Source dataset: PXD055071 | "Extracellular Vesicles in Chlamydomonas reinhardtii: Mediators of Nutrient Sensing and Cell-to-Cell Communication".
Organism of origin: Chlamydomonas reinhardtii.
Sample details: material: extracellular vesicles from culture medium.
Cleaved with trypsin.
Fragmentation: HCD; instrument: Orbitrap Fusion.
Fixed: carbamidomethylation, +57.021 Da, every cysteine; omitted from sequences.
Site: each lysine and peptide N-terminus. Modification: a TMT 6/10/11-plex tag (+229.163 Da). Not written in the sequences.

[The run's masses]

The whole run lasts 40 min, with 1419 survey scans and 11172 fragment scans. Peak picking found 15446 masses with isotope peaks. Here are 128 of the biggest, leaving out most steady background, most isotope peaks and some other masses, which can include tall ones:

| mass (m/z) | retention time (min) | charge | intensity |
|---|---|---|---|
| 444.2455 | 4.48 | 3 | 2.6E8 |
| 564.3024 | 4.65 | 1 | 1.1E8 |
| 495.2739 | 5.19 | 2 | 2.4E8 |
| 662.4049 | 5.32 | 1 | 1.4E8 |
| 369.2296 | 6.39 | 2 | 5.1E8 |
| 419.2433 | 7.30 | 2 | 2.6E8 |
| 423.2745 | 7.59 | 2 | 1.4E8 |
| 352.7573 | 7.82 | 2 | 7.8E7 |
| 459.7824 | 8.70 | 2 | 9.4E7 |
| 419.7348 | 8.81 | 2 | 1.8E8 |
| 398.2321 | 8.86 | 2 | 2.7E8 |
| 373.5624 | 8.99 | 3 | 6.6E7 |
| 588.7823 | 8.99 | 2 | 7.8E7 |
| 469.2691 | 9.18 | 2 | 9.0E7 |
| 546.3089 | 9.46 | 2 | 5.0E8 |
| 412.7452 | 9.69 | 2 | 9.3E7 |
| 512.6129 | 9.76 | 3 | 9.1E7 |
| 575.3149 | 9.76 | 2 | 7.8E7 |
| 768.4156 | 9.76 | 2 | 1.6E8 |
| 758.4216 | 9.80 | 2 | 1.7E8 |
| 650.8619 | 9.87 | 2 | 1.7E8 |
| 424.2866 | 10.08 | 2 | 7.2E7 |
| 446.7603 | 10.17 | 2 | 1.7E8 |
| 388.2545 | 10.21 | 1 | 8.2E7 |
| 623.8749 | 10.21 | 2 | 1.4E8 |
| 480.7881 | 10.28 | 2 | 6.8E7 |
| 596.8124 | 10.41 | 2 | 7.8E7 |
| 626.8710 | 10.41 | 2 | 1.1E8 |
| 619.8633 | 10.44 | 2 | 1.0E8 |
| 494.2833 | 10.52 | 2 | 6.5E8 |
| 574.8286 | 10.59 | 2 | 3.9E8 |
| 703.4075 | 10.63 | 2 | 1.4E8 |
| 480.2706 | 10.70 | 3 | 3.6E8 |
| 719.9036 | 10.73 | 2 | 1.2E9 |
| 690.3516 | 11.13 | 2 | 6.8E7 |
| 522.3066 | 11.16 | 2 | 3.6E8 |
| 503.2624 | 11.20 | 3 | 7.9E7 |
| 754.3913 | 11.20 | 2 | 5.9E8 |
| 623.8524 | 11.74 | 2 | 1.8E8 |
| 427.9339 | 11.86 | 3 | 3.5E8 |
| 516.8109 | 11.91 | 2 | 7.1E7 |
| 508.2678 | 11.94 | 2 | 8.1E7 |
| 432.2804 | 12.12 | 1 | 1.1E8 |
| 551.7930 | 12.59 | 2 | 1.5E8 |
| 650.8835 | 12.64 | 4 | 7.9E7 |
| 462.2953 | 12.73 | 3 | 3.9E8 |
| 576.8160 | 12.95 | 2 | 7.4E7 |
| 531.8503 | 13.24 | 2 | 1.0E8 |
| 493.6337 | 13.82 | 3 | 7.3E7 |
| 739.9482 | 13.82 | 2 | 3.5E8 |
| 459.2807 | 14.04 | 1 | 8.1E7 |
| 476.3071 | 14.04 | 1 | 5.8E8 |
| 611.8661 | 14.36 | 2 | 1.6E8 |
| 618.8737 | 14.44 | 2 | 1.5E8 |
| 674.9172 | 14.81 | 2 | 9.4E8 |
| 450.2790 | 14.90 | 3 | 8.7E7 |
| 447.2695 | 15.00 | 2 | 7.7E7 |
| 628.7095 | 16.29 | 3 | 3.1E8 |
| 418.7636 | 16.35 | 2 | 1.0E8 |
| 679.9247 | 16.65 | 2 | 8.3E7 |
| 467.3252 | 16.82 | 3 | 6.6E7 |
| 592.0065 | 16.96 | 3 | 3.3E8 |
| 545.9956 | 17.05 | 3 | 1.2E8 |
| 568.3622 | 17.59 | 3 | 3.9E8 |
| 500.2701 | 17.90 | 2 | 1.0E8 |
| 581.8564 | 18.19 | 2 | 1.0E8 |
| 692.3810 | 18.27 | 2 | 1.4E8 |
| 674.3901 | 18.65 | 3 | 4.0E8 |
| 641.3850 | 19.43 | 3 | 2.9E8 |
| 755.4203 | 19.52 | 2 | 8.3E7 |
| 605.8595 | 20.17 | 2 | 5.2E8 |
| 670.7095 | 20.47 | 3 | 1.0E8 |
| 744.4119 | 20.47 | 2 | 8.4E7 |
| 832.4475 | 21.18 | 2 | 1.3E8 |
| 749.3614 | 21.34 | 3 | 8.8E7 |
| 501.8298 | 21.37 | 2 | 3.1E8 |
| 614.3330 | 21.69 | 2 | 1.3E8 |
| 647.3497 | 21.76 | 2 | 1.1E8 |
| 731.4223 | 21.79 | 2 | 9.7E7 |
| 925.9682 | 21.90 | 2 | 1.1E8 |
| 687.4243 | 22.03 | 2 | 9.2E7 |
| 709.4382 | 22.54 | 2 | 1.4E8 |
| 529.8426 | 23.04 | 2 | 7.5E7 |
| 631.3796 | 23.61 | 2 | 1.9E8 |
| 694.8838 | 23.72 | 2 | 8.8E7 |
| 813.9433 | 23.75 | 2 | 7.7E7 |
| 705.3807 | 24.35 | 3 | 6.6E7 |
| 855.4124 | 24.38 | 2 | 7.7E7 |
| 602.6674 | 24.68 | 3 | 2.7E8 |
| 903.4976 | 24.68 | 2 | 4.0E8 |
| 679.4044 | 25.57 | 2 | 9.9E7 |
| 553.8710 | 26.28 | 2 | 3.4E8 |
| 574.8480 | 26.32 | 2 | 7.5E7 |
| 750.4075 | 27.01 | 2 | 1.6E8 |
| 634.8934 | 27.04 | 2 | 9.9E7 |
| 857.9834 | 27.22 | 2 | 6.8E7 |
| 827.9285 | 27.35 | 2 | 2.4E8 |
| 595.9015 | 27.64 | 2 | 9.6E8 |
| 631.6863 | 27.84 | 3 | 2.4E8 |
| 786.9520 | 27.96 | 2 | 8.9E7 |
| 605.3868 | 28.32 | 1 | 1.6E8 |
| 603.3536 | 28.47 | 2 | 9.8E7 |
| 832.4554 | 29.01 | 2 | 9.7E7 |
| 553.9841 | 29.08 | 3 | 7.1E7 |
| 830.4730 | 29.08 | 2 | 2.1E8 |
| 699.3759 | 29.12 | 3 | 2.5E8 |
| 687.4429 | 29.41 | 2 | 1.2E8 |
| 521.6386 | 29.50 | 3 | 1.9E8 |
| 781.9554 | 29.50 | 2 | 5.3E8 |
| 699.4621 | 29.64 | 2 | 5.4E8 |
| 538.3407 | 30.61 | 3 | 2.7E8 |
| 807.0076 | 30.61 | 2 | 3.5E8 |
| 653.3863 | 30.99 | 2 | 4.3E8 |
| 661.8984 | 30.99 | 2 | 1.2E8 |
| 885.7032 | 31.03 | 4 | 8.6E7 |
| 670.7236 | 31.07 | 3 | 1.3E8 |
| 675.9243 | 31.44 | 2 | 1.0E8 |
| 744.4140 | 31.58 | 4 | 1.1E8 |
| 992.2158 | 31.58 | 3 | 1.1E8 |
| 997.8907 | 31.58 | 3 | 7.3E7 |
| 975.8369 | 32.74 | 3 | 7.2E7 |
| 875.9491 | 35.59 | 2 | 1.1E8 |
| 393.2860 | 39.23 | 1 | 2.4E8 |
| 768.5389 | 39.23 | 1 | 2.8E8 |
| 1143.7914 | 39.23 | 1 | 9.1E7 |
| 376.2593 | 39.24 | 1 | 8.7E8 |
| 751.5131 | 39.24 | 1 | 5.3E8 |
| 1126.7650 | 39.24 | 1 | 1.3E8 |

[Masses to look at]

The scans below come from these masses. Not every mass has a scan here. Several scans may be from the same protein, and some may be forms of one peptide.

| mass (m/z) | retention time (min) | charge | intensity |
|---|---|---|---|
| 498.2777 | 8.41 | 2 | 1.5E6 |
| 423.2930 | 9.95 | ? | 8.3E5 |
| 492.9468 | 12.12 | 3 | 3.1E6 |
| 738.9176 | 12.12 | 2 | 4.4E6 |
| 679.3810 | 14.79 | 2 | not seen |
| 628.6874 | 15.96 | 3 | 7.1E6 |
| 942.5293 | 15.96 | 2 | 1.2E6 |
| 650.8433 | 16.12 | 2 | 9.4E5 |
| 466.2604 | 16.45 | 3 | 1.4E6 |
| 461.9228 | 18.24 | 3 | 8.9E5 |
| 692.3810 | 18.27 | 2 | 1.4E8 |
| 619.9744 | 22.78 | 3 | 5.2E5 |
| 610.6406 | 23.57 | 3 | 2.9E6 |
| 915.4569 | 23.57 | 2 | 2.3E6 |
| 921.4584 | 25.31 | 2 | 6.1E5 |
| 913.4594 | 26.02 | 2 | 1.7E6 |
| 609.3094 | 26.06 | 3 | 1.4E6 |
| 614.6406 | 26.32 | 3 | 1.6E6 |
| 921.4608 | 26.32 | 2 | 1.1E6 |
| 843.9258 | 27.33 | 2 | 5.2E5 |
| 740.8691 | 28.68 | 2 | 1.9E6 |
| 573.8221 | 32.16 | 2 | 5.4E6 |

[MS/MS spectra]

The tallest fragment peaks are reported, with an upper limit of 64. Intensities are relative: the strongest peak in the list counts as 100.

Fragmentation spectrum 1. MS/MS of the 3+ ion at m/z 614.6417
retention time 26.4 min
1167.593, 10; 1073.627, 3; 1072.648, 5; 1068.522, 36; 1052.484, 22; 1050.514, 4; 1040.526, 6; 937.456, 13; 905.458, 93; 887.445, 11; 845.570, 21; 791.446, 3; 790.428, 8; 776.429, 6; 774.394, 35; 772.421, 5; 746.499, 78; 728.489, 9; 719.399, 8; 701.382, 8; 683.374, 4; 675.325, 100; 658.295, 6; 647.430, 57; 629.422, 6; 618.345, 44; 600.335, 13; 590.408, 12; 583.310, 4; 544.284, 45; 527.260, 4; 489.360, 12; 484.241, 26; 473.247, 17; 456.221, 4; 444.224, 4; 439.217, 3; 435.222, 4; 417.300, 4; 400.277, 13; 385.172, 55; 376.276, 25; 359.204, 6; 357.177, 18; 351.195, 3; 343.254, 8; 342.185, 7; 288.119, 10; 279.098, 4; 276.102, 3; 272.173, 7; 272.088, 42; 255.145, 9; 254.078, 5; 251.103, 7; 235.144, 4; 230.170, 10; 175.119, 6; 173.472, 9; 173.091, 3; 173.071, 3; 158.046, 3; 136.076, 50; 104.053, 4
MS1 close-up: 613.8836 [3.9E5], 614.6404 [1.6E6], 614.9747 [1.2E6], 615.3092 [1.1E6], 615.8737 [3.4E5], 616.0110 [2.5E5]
Ion assignments: {"y1+": 175.119, "y2+": 272.173, "y3+": 359.204, "y4+": 473.247, "y5+": 544.284, "y6+": 675.325, "y7+": 774.394, "y8+": 937.456, "y9+": 1052.484, "b1+": 343.254, "b2+": 400.277, "b3+": 618.345, "b4+": 719.399, "b5+": 790.428, "b6+": 905.458, "b7+": 1068.522, "b8+": 1167.593, "y2-NH3+": 255.145, "y4-NH3+": 456.221, "y5-NH3+": 527.260, "y6-NH3+": 658.295, "b3-H2O+": 600.335, "b4-H2O+": 701.382, "b5-H2O+": 772.421, "b6-H2O+": 887.445, "b7-H2O+": 1050.514, "a7+": 1040.526, "TA internal": 173.091, "DY-CO internal": 251.103, "DY internal": 279.098, "TAD internal": 288.119, "immonium M": 104.053, "immonium Y": 136.076, "intact tag": 230.170}
Putative IDs:
1. LGW[+31.9898]TADYVMANSPR (prob. 90%)
From: Pherophorin domain-containing protein (CHLRE_09g396100v5, A0A2K3DD77)

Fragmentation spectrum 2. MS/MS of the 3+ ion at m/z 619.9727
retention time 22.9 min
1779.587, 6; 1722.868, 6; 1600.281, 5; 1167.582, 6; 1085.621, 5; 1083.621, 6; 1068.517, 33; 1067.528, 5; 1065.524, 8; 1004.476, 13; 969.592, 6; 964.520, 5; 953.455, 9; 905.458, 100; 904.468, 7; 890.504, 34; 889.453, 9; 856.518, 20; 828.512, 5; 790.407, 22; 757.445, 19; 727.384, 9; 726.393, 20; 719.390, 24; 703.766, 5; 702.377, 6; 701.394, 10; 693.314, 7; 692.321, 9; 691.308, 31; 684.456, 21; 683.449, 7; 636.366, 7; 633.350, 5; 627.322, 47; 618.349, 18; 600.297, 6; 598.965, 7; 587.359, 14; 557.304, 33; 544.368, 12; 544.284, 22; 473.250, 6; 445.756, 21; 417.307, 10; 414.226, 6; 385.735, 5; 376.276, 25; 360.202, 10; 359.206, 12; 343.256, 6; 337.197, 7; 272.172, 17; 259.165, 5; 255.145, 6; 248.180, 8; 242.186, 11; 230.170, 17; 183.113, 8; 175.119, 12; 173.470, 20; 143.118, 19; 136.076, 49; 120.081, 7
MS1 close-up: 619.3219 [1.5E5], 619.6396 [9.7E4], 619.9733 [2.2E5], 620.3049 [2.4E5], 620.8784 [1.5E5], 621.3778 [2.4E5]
Compared with scan 1, this peptide measures about 15.99 Da heavier. The peaks in common include scan 1's b6+, b7+, b8+, y1+, y2+, y3+, y4+ and y5+. Moved by the same mass: that scan's y6+ to 691.308, y8+ to 953.455.
Ion assignments: {"y1+": 175.119, "y2+": 272.172, "y3+": 359.206, "y4+": 473.250, "y5+": 544.284, "y6+": 691.308, "y8+": 953.455, "b1+": 343.256, "b3+": 618.349, "b4+": 719.390, "b6+": 905.458, "b7+": 1068.517, "b8+": 1167.582, "y2-NH3+": 255.145, "y6-CH4SO+": 627.322, "y7-CH4SO+": 726.393, "y8-CH4SO+": 889.453, "y9-CH4SO+": 1004.476, "b4-H2O+": 701.394, "immonium Y": 136.076, "intact tag": 230.170}
Putative IDs:
1. LGW[+31.9898]TADYVM[+15.9949]ANSPR (prob. 90%)
From: Pherophorin domain-containing protein (CHLRE_09g396100v5, A0A2K3DD77)

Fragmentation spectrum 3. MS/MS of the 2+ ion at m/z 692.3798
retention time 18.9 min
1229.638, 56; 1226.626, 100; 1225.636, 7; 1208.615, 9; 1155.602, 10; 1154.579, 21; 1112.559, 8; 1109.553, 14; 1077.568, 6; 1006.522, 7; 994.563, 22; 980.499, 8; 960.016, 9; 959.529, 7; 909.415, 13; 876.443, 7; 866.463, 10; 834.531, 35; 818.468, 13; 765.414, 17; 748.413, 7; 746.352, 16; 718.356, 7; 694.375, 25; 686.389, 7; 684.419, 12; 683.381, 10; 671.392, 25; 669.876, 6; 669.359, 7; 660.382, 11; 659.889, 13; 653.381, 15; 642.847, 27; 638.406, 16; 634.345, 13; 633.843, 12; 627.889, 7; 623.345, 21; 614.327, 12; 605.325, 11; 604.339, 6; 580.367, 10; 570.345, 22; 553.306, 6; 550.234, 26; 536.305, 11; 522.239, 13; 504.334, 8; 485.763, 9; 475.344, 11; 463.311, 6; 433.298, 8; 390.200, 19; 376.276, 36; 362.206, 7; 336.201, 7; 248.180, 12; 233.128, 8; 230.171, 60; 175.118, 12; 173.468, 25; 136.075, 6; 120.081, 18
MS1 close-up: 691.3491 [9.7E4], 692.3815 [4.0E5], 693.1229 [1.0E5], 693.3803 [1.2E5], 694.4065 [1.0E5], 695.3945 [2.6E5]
Ion assignments: {"y2+": 475.344, "y3+": 638.406, "y5+": 834.531, "y6+": 994.563, "b1+": 390.200, "b2+": 550.234, "b4+": 746.352, "b5+": 909.415, "b6++": 633.843, "a1+": 362.206, "a2+": 522.239, "a4+": 718.356, "precursor-H2O++": 683.381, "immonium Y": 136.075, "intact tag": 230.171, "b6++ iso1": 634.345}
Putative IDs:
1. CCPVYKV (prob. 95%)
From: Pherophorin domain-containing protein (CHLRE_09g396100v5, A0A2K3DD77)

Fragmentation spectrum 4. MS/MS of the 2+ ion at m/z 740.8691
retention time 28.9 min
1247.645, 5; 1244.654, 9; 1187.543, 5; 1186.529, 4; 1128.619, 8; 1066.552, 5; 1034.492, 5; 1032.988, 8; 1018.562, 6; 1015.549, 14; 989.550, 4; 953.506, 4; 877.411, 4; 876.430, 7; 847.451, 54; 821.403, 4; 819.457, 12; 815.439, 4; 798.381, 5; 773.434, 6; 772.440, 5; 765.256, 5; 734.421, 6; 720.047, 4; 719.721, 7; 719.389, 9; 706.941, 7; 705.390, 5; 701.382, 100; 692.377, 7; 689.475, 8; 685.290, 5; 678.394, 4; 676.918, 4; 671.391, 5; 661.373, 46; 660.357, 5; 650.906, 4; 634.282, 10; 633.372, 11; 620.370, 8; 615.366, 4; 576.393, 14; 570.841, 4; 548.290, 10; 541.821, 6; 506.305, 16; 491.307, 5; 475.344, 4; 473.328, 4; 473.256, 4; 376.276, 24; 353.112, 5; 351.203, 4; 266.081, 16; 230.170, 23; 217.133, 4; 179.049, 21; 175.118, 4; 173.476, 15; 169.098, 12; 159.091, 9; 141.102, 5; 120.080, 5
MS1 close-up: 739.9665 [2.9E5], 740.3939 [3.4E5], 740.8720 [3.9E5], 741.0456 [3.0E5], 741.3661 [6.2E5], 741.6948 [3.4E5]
Ion assignments: {"y1+": 179.049, "y2+": 266.081, "y3+": 353.112, "y6+": 634.282, "b4+": 548.290, "b5+": 661.373, "b6+": 847.451, "b8+": 1015.549, "b9+": 1128.619, "a6+": 819.457, "immonium W": 159.091, "intact tag": 230.170}
Putative IDs:
1. GSSSLWPALSSC (prob. 99%)
From: Pherophorin domain-containing protein (CHLRE_09g396100v5, A0A2K3DD77)

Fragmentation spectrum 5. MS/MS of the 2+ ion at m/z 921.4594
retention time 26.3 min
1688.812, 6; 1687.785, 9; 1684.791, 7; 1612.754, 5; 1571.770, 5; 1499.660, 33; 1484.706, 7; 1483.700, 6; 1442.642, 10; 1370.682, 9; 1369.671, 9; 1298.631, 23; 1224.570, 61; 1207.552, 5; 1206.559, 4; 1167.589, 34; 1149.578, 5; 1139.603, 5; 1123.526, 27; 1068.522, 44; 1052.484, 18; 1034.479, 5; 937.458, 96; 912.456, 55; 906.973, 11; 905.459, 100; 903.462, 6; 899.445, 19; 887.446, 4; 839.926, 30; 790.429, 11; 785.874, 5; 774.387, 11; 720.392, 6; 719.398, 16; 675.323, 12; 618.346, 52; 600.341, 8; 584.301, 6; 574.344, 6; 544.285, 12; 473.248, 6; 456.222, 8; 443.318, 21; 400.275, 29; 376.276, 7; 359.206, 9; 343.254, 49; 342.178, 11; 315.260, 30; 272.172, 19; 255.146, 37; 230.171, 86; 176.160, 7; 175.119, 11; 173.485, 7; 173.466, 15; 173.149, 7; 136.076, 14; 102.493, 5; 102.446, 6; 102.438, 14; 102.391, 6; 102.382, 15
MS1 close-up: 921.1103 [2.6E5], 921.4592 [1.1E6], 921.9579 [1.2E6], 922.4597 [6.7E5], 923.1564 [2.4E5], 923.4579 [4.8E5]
Same neutral mass as scan 1, in a different charge state and at about the same time. Recurring here: that scan's y2+, y3+, y4+, y5+, y6+, y7+, y8+ and y9+.
Ion assignments: {"y1+": 175.119, "y2+": 272.172, "y3+": 359.206, "y4+": 473.248, "y5+": 544.285, "y6+": 675.323, "y7+": 774.387, "y8+": 937.458, "y9+": 1052.484, "y10+": 1123.526, "y11+": 1224.570, "y12+": 1442.642, "y13+": 1499.660, "b1+": 343.254, "b2+": 400.275, "b3+": 618.346, "b4+": 719.398, "b5+": 790.429, "b6+": 905.459, "b7+": 1068.522, "b8+": 1167.589, "b9+": 1298.631, "b10+": 1369.671, "b11+": 1483.700, "y2-NH3+": 255.146, "y3-NH3+": 342.178, "y4-NH3+": 456.222, "y9-H2O+": 1034.479, "y11-H2O+": 1206.559, "y11-NH3+": 1207.552, "b3-H2O+": 600.341, "b6-H2O+": 887.446, "b8-H2O+": 1149.578, "a1+": 315.260, "a8+": 1139.603, "precursor-H2O++": 912.456, "immonium Y": 136.076, "intact tag": 230.171, "b10+ iso1": 1370.682, "b11+ iso1": 1484.706}
Putative IDs:
1. LGW[+31.9898]TADYVMANSPR (prob. 90%)
From: Pherophorin domain-containing protein (CHLRE_09g396100v5, A0A2K3DD77)

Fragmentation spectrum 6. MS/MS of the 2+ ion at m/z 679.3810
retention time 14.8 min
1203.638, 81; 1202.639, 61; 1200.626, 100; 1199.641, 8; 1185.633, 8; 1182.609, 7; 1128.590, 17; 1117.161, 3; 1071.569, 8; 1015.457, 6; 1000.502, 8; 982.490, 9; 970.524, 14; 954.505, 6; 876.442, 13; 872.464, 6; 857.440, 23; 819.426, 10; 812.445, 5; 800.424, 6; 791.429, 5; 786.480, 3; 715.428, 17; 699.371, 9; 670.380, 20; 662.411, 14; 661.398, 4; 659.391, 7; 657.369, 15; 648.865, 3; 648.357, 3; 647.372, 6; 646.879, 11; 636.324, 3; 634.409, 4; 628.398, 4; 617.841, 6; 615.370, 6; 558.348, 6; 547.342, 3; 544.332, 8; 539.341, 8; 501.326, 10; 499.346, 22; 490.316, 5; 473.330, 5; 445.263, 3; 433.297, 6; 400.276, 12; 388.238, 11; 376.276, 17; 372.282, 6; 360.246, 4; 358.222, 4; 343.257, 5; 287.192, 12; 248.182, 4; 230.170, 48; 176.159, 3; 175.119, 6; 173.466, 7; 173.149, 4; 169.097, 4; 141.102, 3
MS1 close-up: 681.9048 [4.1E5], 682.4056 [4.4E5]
Ion assignments: {"y1+": 376.276, "y2+": 539.341, "y3+": 699.371, "y4+": 800.424, "y5+": 857.440, "y6+": 970.524, "y7+": 1071.569, "b1+": 287.192, "b2+": 388.238, "b3+": 501.326, "b4+": 558.348, "b5+": 659.391, "b6+": 819.426, "b7+": 982.490, "a2+": 360.246, "a3+": 473.330, "a6+": 791.429, "precursor-H2O++": 670.380, "intact tag": 230.170}
Putative IDs:
1. GTLGTCYK (prob. 99%)
From: Sulfatase N-terminal domain-containing protein (CHLRE_10g432600v5, A0A2K3D9Z1)

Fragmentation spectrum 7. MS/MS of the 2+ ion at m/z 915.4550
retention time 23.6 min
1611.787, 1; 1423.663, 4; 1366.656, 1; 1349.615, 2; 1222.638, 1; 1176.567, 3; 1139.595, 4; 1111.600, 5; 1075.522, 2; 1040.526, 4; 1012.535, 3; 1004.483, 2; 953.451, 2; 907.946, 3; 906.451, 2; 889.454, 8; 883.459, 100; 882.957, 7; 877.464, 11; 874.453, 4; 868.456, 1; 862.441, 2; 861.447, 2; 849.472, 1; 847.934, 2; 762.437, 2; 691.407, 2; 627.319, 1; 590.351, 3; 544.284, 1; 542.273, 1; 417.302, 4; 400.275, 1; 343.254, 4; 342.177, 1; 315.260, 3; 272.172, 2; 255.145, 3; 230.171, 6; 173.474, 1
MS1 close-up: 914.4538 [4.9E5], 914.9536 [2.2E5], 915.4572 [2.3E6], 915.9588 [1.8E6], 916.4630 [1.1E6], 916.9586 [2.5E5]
Against scan 2, the neutral mass is about 28.00 Da lighter. The peaks in common include scan 2's b1+, y2+, y5+ and y8+. Shifted by that mass: scan 2's b3+ to 590.351, b6+ to 877.464, b7+ to 1040.526, b8+ to 1139.595.
Ion assignments: {"y2+": 272.172, "y5+": 544.284, "y8+": 953.451, "b1+": 343.254, "b2+": 400.275, "b3+": 590.351, "b5+": 762.437, "b6+": 877.464, "b7+": 1040.526, "b8+": 1139.595, "y2-NH3+": 255.145, "y3-NH3+": 342.177, "y6-CH4SO+": 627.319, "y8-CH4SO+": 889.454, "y9-CH4SO+": 1004.483, "y10-CH4SO+": 1075.522, "y11-CH4SO+": 1176.567, "y13-CH4SO+": 1423.663, "b9-CH4SO+": 1222.638, "a1+": 315.260, "a6+": 849.472, "a7+": 1012.535, "a8+": 1111.600, "precursor-CH4SO++": 883.459, "precursor-H2O++": 906.451, "intact tag": 230.171}
Putative IDs:
1. LGW[+3.9949]TADYVM[+15.9949]ANSPR (prob. 90%)
From: Pherophorin domain-containing protein (CHLRE_09g396100v5, A0A2K3DD77)

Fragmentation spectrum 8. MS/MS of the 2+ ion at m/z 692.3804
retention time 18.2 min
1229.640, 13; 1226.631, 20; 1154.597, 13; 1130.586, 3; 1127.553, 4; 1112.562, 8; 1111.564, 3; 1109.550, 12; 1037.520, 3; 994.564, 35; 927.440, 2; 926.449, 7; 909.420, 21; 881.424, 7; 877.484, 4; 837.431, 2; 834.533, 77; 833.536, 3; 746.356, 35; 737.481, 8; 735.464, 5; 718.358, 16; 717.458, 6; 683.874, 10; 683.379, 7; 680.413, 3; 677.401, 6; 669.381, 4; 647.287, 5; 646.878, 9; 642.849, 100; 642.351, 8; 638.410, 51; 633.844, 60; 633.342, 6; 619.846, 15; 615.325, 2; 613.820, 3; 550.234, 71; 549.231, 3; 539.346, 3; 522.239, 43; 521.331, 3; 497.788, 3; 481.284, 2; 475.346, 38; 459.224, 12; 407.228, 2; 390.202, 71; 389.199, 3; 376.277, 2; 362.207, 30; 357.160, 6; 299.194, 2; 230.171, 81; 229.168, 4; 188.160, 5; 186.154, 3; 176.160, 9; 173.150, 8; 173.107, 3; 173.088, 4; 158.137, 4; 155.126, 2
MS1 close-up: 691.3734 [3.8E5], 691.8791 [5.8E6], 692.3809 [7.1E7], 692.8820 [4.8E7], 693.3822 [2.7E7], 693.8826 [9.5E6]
Same precursor as scan 3. Recurring here: that scan's b2+, b4+, b5+, b6++, y2+, y3+, y5+ and y6+.
Ion assignments: {"y2+": 475.346, "y3+": 638.410, "y4+": 737.481, "y5+": 834.533, "y6+": 994.564, "y6++": 497.788, "b1+": 390.202, "b2+": 550.234, "b3+": 647.287, "b4+": 746.356, "b5+": 909.420, "b6++": 633.844, "a1+": 362.207, "a2+": 522.239, "a4+": 718.358, "a5+": 881.424, "precursor-H2O++": 683.379, "precursor-NH3++": 683.874, "CPV internal": 357.160, "YK internal": 521.331, "PVYK internal": 717.458, "intact tag": 230.171}
Putative IDs:
1. CCPVYKV (prob. 99%)
From: Pherophorin domain-containing protein (CHLRE_09g396100v5, A0A2K3DD77)

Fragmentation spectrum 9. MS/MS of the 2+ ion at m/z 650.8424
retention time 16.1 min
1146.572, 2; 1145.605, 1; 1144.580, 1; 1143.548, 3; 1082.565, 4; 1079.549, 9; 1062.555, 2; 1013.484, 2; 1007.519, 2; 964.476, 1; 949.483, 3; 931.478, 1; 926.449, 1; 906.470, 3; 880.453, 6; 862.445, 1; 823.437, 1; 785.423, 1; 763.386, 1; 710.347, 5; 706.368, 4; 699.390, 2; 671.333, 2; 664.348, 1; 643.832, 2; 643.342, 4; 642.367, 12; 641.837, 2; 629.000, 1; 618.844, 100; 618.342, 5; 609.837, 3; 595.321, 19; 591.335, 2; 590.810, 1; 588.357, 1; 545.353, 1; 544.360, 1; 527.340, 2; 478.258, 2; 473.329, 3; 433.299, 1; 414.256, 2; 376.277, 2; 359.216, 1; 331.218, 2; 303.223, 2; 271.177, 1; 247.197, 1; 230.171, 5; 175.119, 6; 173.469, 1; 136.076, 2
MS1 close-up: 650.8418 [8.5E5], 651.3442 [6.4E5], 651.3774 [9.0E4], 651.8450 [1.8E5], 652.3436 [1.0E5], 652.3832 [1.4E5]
Ion assignments: {"y1+": 175.119, "y5+": 595.321, "y6+": 710.347, "y7+": 823.437, "b1+": 331.218, "b2+": 478.258, "b3+": 591.335, "b4+": 706.368, "b5+": 763.386, "b6+": 926.449, "b7+": 1013.484, "y2-NH3+": 271.177, "y8-CH4SO+": 906.470, "b2-CH4SO+": 414.256, "b3-CH4SO+": 527.340, "b4-CH4SO+": 642.367, "b5-CH4SO+": 699.390, "b7-CH4SO+": 949.483, "a1+": 303.223, "precursor-CH4SO++": 618.844, "precursor-H2O++": 641.837, "immonium Y": 136.076, "intact tag": 230.171}
Putative IDs:
1. TM[+15.9949]IN[+0.9840]GYSIR (prob. 99%)
From: Pherophorin domain-containing protein (CHLRE_09g396100v5, A0A2K3DD77)

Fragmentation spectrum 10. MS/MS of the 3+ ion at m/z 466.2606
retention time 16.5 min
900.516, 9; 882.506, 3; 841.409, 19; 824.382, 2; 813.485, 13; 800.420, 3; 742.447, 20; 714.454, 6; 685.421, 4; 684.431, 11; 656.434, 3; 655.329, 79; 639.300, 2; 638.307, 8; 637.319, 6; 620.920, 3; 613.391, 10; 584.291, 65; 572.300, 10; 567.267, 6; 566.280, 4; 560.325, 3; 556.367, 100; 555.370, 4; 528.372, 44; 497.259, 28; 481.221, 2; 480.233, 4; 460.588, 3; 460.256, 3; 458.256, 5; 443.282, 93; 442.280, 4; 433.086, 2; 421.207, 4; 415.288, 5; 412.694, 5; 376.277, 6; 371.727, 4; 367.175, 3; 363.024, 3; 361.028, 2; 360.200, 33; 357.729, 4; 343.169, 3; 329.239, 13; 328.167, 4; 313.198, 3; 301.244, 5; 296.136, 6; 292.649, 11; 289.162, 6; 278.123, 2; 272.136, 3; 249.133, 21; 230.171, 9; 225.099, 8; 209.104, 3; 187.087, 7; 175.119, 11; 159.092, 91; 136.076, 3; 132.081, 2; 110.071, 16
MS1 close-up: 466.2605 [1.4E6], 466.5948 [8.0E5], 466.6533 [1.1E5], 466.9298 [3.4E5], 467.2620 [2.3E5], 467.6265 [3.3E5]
Ion assignments: {"y1+": 175.119, "y2+": 289.162, "y3+": 360.200, "y4+": 497.259, "y4++": 249.133, "y5+": 584.291, "y5++": 292.649, "y6+": 655.329, "y6++": 328.167, "y7+": 841.409, "y7++": 421.207, "b1+": 329.239, "b2+": 443.282, "b3+": 556.367, "b4+": 742.447, "b5+": 813.485, "b6+": 900.516, "y2-NH3+": 272.136, "y3-NH3+": 343.169, "y4-NH3+": 480.233, "y5-H2O+": 566.280, "y5-NH3+": 567.267, "y6-H2O+": 637.319, "y6-NH3+": 638.307, "y7-NH3+": 824.382, "y7-NH3++": 412.694, "b6-H2O+": 882.506, "a1+": 301.244, "a2+": 415.288, "a3+": 528.372, "a4+": 714.454, "precursor-H2O+++": 460.256, "precursor-NH3+++": 460.588, "HA internal": 209.104, "SH internal": 225.099, "ASH-H2O internal": 278.123, "ASH internal": 296.136, "ASHA internal": 367.175, "immonium H": 110.071, "immonium W": 159.092, "intact tag": 230.171}
Putative IDs:
1. VNIWASHANR (prob. 99%)
From: Pherophorin domain-containing protein (CHLRE_09g396100v5, A0A2K3DD77)

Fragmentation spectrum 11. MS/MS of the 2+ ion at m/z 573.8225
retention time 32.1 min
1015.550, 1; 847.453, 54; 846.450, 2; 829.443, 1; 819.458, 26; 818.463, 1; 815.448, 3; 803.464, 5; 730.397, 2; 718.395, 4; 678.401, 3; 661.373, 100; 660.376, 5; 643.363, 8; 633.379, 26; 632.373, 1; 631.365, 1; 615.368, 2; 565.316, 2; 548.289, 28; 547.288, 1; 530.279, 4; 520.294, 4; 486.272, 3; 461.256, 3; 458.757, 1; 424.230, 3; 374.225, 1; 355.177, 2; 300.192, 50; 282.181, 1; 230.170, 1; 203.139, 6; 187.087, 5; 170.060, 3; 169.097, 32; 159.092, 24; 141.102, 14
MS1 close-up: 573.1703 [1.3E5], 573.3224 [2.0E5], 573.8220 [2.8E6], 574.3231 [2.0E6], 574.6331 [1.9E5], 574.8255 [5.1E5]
Relative to scan 4, the neutral mass is about 334.09 Da lighter. The peaks in common include that scan's b4+, b5+, b6+ and b8+. Moved by the same mass: that scan's y6+ to 300.192 (y3+ here).
Ion assignments: {"y2+": 203.139, "y3+": 300.192, "y4+": 486.272, "b2+": 374.225, "b3+": 461.256, "b4+": 548.289, "b5+": 661.373, "b6+": 847.453, "b8+": 1015.550, "y3-H2O+": 282.181, "b4-H2O+": 530.279, "b5-H2O+": 643.363, "b6-H2O+": 829.443, "a4+": 520.294, "a5+": 633.379, "a6+": 819.458, "PA-CO internal": 141.102, "PA internal": 169.097, "WPA internal": 355.177, "immonium W": 159.092, "intact tag": 230.170}
Putative IDs:
1. GSSSLWPAL (prob. 99%)
From: Pherophorin domain-containing protein (CHLRE_09g396100v5, A0A2K3DD77)

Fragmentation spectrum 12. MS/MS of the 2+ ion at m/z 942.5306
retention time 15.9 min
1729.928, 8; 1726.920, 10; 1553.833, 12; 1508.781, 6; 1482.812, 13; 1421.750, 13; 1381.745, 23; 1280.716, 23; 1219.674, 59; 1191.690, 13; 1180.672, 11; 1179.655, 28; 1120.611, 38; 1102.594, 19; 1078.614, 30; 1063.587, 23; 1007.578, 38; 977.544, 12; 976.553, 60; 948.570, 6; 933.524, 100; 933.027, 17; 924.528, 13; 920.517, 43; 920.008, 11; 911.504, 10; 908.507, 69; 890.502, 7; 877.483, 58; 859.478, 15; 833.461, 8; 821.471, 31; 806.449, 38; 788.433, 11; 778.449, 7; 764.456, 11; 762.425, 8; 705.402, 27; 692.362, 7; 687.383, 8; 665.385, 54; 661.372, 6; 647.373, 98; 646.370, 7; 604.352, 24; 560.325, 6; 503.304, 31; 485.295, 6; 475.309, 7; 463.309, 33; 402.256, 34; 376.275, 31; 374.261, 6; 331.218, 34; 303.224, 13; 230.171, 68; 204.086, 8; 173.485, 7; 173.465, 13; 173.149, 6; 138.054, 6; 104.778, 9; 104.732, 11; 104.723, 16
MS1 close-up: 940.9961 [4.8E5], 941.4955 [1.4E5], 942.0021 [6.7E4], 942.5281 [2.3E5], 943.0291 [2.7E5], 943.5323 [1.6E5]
Ion assignments: {"y1+": 376.275, "y2+": 463.309, "y3+": 665.385, "y4+": 764.456, "y5+": 821.471, "y6+": 908.507, "y7+": 1007.578, "y8+": 1078.614, "y9+": 1179.655, "y10+": 1280.716, "y11+": 1381.745, "y12+": 1482.812, "y13+": 1553.833, "b1+": 331.218, "b2+": 402.256, "b3+": 503.304, "b4+": 604.352, "b5+": 705.402, "b6+": 806.449, "b7+": 877.483, "b8+": 976.553, "b9+": 1063.587, "b10+": 1120.611, "b11+": 1219.674, "b12+": 1421.750, "b13+": 1508.781, "y3-H2O+": 647.373, "y6-H2O+": 890.502, "b3-H2O+": 485.295, "b5-H2O+": 687.383, "b6-H2O+": 788.433, "b7-H2O+": 859.478, "b10-H2O+": 1102.594, "a1+": 303.224, "a2+": 374.261, "a3+": 475.309, "a6+": 778.449, "precursor-H2O++": 933.524, "intact tag": 230.171}
Putative IDs:
1. TATTTTAVSGVW[+15.9949]SK (prob. 90%)
From: Pherophorin domain-containing protein (CHLRE_09g396100v5, A0A2K3DD77)

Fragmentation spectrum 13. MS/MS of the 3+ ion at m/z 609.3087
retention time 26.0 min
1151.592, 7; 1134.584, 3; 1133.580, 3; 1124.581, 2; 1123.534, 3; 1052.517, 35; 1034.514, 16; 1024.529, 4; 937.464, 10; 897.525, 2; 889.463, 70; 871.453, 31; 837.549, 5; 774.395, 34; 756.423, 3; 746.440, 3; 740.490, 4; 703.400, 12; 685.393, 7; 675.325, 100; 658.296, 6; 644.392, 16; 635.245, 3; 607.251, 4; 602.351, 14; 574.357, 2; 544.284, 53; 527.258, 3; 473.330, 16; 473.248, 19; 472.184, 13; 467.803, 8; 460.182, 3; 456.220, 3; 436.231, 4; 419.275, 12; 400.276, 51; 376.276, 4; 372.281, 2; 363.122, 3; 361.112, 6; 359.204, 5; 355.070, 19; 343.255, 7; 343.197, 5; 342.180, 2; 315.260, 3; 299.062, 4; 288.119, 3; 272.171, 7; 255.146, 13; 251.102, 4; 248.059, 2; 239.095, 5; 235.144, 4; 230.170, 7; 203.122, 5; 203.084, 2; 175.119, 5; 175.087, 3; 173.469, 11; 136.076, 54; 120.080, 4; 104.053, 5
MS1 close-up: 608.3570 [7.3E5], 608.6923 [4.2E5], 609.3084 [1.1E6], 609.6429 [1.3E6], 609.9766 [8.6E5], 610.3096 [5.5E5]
Compared with scan 7, the neutral mass is about 3.99 Da lighter. The peaks in common include that scan's b1+, b2+, y2+ and y5+.
Ion assignments: {"y1+": 175.119, "y2+": 272.171, "y3+": 359.204, "y4+": 473.248, "y5+": 544.284, "y6+": 675.325, "y7+": 774.395, "y8+": 937.464, "b1+": 343.255, "b2+": 400.276, "b3+": 602.351, "b4+": 703.400, "b6+": 889.463, "b8+": 1151.592, "y2-NH3+": 255.146, "y3-NH3+": 342.180, "y4-NH3+": 456.220, "y5-NH3+": 527.258, "y6-NH3+": 658.296, "b4-H2O+": 685.393, "b5-H2O+": 756.423, "b6-H2O+": 871.453, "b7-H2O+": 1034.514, "b8-H2O+": 1133.580, "a1+": 315.260, "a2+": 372.281, "a3+": 574.357, "MA internal": 203.084, "TAD internal": 288.119, "immonium M": 104.053, "immonium Y": 136.076, "intact tag": 230.170, "b8-H2O+ iso1": 1134.584}
Putative IDs:
1. LGW[+15.9949]TADYVMANSPR (prob. 90%)
From: Pherophorin domain-containing protein (CHLRE_09g396100v5, A0A2K3DD77)

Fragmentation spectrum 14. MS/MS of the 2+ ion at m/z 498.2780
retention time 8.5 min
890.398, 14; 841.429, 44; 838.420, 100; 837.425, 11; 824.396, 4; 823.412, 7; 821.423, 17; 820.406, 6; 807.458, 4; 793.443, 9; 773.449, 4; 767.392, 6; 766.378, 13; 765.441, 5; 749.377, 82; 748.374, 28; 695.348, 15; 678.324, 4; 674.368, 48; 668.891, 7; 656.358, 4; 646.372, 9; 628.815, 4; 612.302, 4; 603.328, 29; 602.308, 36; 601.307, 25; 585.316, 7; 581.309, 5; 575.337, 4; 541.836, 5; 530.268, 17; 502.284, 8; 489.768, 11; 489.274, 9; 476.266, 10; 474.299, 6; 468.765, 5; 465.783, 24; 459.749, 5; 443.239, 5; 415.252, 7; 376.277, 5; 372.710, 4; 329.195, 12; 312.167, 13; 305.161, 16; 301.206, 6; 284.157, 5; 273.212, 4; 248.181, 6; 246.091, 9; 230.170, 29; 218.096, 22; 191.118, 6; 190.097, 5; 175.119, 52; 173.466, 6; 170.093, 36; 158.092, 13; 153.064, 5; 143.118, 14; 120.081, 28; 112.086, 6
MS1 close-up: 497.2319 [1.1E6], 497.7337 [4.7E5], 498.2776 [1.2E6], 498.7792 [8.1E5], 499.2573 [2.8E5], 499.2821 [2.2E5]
Ion assignments: {"y1+": 175.119, "y5+": 581.309, "y6+": 695.348, "b1+": 301.206, "b2+": 415.252, "b3+": 502.284, "b4+": 603.328, "b5+": 674.368, "b6+": 821.423, "y1-NH3+": 158.092, "y2-NH3+": 305.161, "y4-H2O+": 476.266, "y6-NH3+": 678.324, "b4-H2O+": 585.316, "b5-H2O+": 656.358, "a1+": 273.212, "a4+": 575.337, "a5+": 646.372, "a6+": 793.443, "precursor-H2O++": 489.274, "precursor-NH3++": 489.768, "immonium R-NH3": 112.086, "immonium F": 120.081, "intact tag": 230.170}
Putative IDs:
1. ANSTAFR (prob. 80%)
2. something else (prob. 20%)
From: Pherophorin domain-containing protein (CHLRE_09g396100v5, A0A2K3DD77), if the peptide is right

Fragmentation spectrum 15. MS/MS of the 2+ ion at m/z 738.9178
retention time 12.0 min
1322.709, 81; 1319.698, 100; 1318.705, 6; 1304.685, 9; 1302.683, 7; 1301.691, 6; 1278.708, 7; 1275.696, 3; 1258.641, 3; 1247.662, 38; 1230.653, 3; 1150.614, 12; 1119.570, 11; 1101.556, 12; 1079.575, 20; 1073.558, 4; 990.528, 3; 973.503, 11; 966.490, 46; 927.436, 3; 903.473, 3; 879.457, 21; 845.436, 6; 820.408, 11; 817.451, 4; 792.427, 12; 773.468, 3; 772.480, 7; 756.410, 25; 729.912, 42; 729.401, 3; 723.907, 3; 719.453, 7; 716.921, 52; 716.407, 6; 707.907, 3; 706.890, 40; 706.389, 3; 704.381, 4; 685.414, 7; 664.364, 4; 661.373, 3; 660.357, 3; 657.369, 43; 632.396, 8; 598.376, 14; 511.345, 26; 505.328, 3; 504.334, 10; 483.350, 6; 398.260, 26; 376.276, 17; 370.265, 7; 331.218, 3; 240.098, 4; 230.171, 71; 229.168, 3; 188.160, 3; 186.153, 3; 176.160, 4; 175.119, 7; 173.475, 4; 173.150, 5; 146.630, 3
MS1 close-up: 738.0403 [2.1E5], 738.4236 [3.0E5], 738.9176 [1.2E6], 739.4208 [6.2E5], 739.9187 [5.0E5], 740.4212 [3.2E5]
Ion assignments: {"y1+": 376.276, "y2+": 504.334, "y3+": 632.396, "y4+": 792.427, "y5+": 879.457, "y6+": 966.490, "y7+": 1079.575, "y8+": 1150.614, "b2+": 398.260, "b3+": 511.345, "b4+": 598.376, "b5+": 685.414, "b6+": 845.436, "b7+": 973.503, "b8+": 1101.556, "a2+": 370.265, "a3+": 483.350, "a6+": 817.451, "a8+": 1073.558, "precursor-H2O++": 729.912, "intact tag": 230.171}
Putative IDs:
1. PALSSCQQK (prob. 99%)
From: Pherophorin domain-containing protein (CHLRE_09g396100v5, A0A2K3DD77)

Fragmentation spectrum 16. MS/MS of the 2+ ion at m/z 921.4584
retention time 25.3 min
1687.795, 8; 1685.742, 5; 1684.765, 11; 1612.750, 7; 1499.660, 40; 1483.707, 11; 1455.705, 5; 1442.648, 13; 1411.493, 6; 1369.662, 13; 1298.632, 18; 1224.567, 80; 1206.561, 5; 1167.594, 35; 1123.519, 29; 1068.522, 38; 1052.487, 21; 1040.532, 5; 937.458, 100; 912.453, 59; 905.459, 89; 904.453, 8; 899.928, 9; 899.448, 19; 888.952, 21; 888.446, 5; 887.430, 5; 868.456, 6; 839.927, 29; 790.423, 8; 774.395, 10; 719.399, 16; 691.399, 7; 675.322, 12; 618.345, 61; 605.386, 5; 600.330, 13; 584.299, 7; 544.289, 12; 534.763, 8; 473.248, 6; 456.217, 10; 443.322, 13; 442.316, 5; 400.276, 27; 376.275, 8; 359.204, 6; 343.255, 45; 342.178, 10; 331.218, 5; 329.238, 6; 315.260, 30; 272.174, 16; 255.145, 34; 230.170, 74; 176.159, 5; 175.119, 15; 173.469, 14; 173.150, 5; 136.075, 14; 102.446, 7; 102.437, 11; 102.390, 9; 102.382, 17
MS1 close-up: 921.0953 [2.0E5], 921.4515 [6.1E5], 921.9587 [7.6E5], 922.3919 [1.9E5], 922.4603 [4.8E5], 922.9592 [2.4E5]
The same neutral mass as scan 1, at another charge. Recurring here: that scan's y2+, y3+, y4+, y5+, y6+, y7+, y8+ and y9+.
Ion assignments: {"y1+": 175.119, "y2+": 272.174, "y3+": 359.204, "y4+": 473.248, "y5+": 544.289, "y6+": 675.322, "y7+": 774.395, "y8+": 937.458, "y9+": 1052.487, "y10+": 1123.519, "y11+": 1224.567, "y12+": 1442.648, "y13+": 1499.660, "b1+": 343.255, "b2+": 400.276, "b3+": 618.345, "b4+": 719.399, "b5+": 790.423, "b6+": 905.459, "b7+": 1068.522, "b8+": 1167.594, "b9+": 1298.632, "b10+": 1369.662, "b11+": 1483.707, "y2-NH3+": 255.145, "y3-NH3+": 342.178, "y4-NH3+": 456.217, "y11-H2O+": 1206.561, "b3-H2O+": 600.330, "a1+": 315.260, "a4+": 691.399, "a7+": 1040.532, "precursor-H2O++": 912.453, "immonium Y": 136.075, "intact tag": 230.170}
Putative IDs:
1. LGW[+31.9898]TADYVMANSPR (prob. 90%)
From: Pherophorin domain-containing protein (CHLRE_09g396100v5, A0A2K3DD77)

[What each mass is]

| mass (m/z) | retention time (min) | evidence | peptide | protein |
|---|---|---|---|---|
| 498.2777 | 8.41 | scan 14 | ANSTAFR (uncertain) | Pherophorin domain-containing protein (A0A2K3DD77), if the peptide is right |
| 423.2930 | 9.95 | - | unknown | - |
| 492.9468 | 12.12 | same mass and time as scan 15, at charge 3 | PALSSCQQK | Pherophorin domain-containing protein (A0A2K3DD77) |
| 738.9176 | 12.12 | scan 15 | PALSSCQQK | Pherophorin domain-containing protein (A0A2K3DD77) |
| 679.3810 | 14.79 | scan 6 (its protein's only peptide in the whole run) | GTLGTCYK | Sulfatase N-terminal domain-containing protein (A0A2K3D9Z1) (rests on one peptide) |
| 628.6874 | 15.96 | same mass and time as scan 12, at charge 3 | TATTTTAVSGVW[+15.9949]SK | Pherophorin domain-containing protein (A0A2K3DD77) |
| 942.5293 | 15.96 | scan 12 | TATTTTAVSGVW[+15.9949]SK | Pherophorin domain-containing protein (A0A2K3DD77) |
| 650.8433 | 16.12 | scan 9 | TM[+15.9949]IN[+0.9840]GYSIR | Pherophorin domain-containing protein (A0A2K3DD77) |
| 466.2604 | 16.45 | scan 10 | VNIWASHANR | Pherophorin domain-containing protein (A0A2K3DD77) |
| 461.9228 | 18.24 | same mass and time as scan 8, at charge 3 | CCPVYKV | Pherophorin domain-containing protein (A0A2K3DD77) |
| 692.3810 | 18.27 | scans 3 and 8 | CCPVYKV | Pherophorin domain-containing protein (A0A2K3DD77) |
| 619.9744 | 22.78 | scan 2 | LGW[+31.9898]TADYVM[+15.9949]ANSPR | Pherophorin domain-containing protein (A0A2K3DD77) |
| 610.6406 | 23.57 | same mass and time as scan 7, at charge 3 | LGW[+3.9949]TADYVM[+15.9949]ANSPR | Pherophorin domain-containing protein (A0A2K3DD77) |
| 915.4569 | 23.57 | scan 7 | LGW[+3.9949]TADYVM[+15.9949]ANSPR | Pherophorin domain-containing protein (A0A2K3DD77) |
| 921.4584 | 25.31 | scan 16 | LGW[+31.9898]TADYVMANSPR | Pherophorin domain-containing protein (A0A2K3DD77) |
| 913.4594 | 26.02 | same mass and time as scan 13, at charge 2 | LGW[+15.9949]TADYVMANSPR | Pherophorin domain-containing protein (A0A2K3DD77) |
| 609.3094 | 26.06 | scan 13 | LGW[+15.9949]TADYVMANSPR | Pherophorin domain-containing protein (A0A2K3DD77) |
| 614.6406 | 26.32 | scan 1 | LGW[+31.9898]TADYVMANSPR | Pherophorin domain-containing protein (A0A2K3DD77) |
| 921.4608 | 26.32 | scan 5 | LGW[+31.9898]TADYVMANSPR | Pherophorin domain-containing protein (A0A2K3DD77) |
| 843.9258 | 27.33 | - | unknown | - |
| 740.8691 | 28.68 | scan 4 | GSSSLWPALSSC | Pherophorin domain-containing protein (A0A2K3DD77) |
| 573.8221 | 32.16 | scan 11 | GSSSLWPAL | Pherophorin domain-containing protein (A0A2K3DD77) |

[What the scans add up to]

- Scans 1, 2, 3, 4, 5, 7, 8, 9, 10, 11, 12, 13, 15 and 16: 8 peptides of Pherophorin domain-containing protein (CHLRE_09g396100v5, A0A2K3DD77). These scans cover residues 18-32, 76-108, 121-134 and 169-175 of its 175 residues. Scan 14 may belong here too.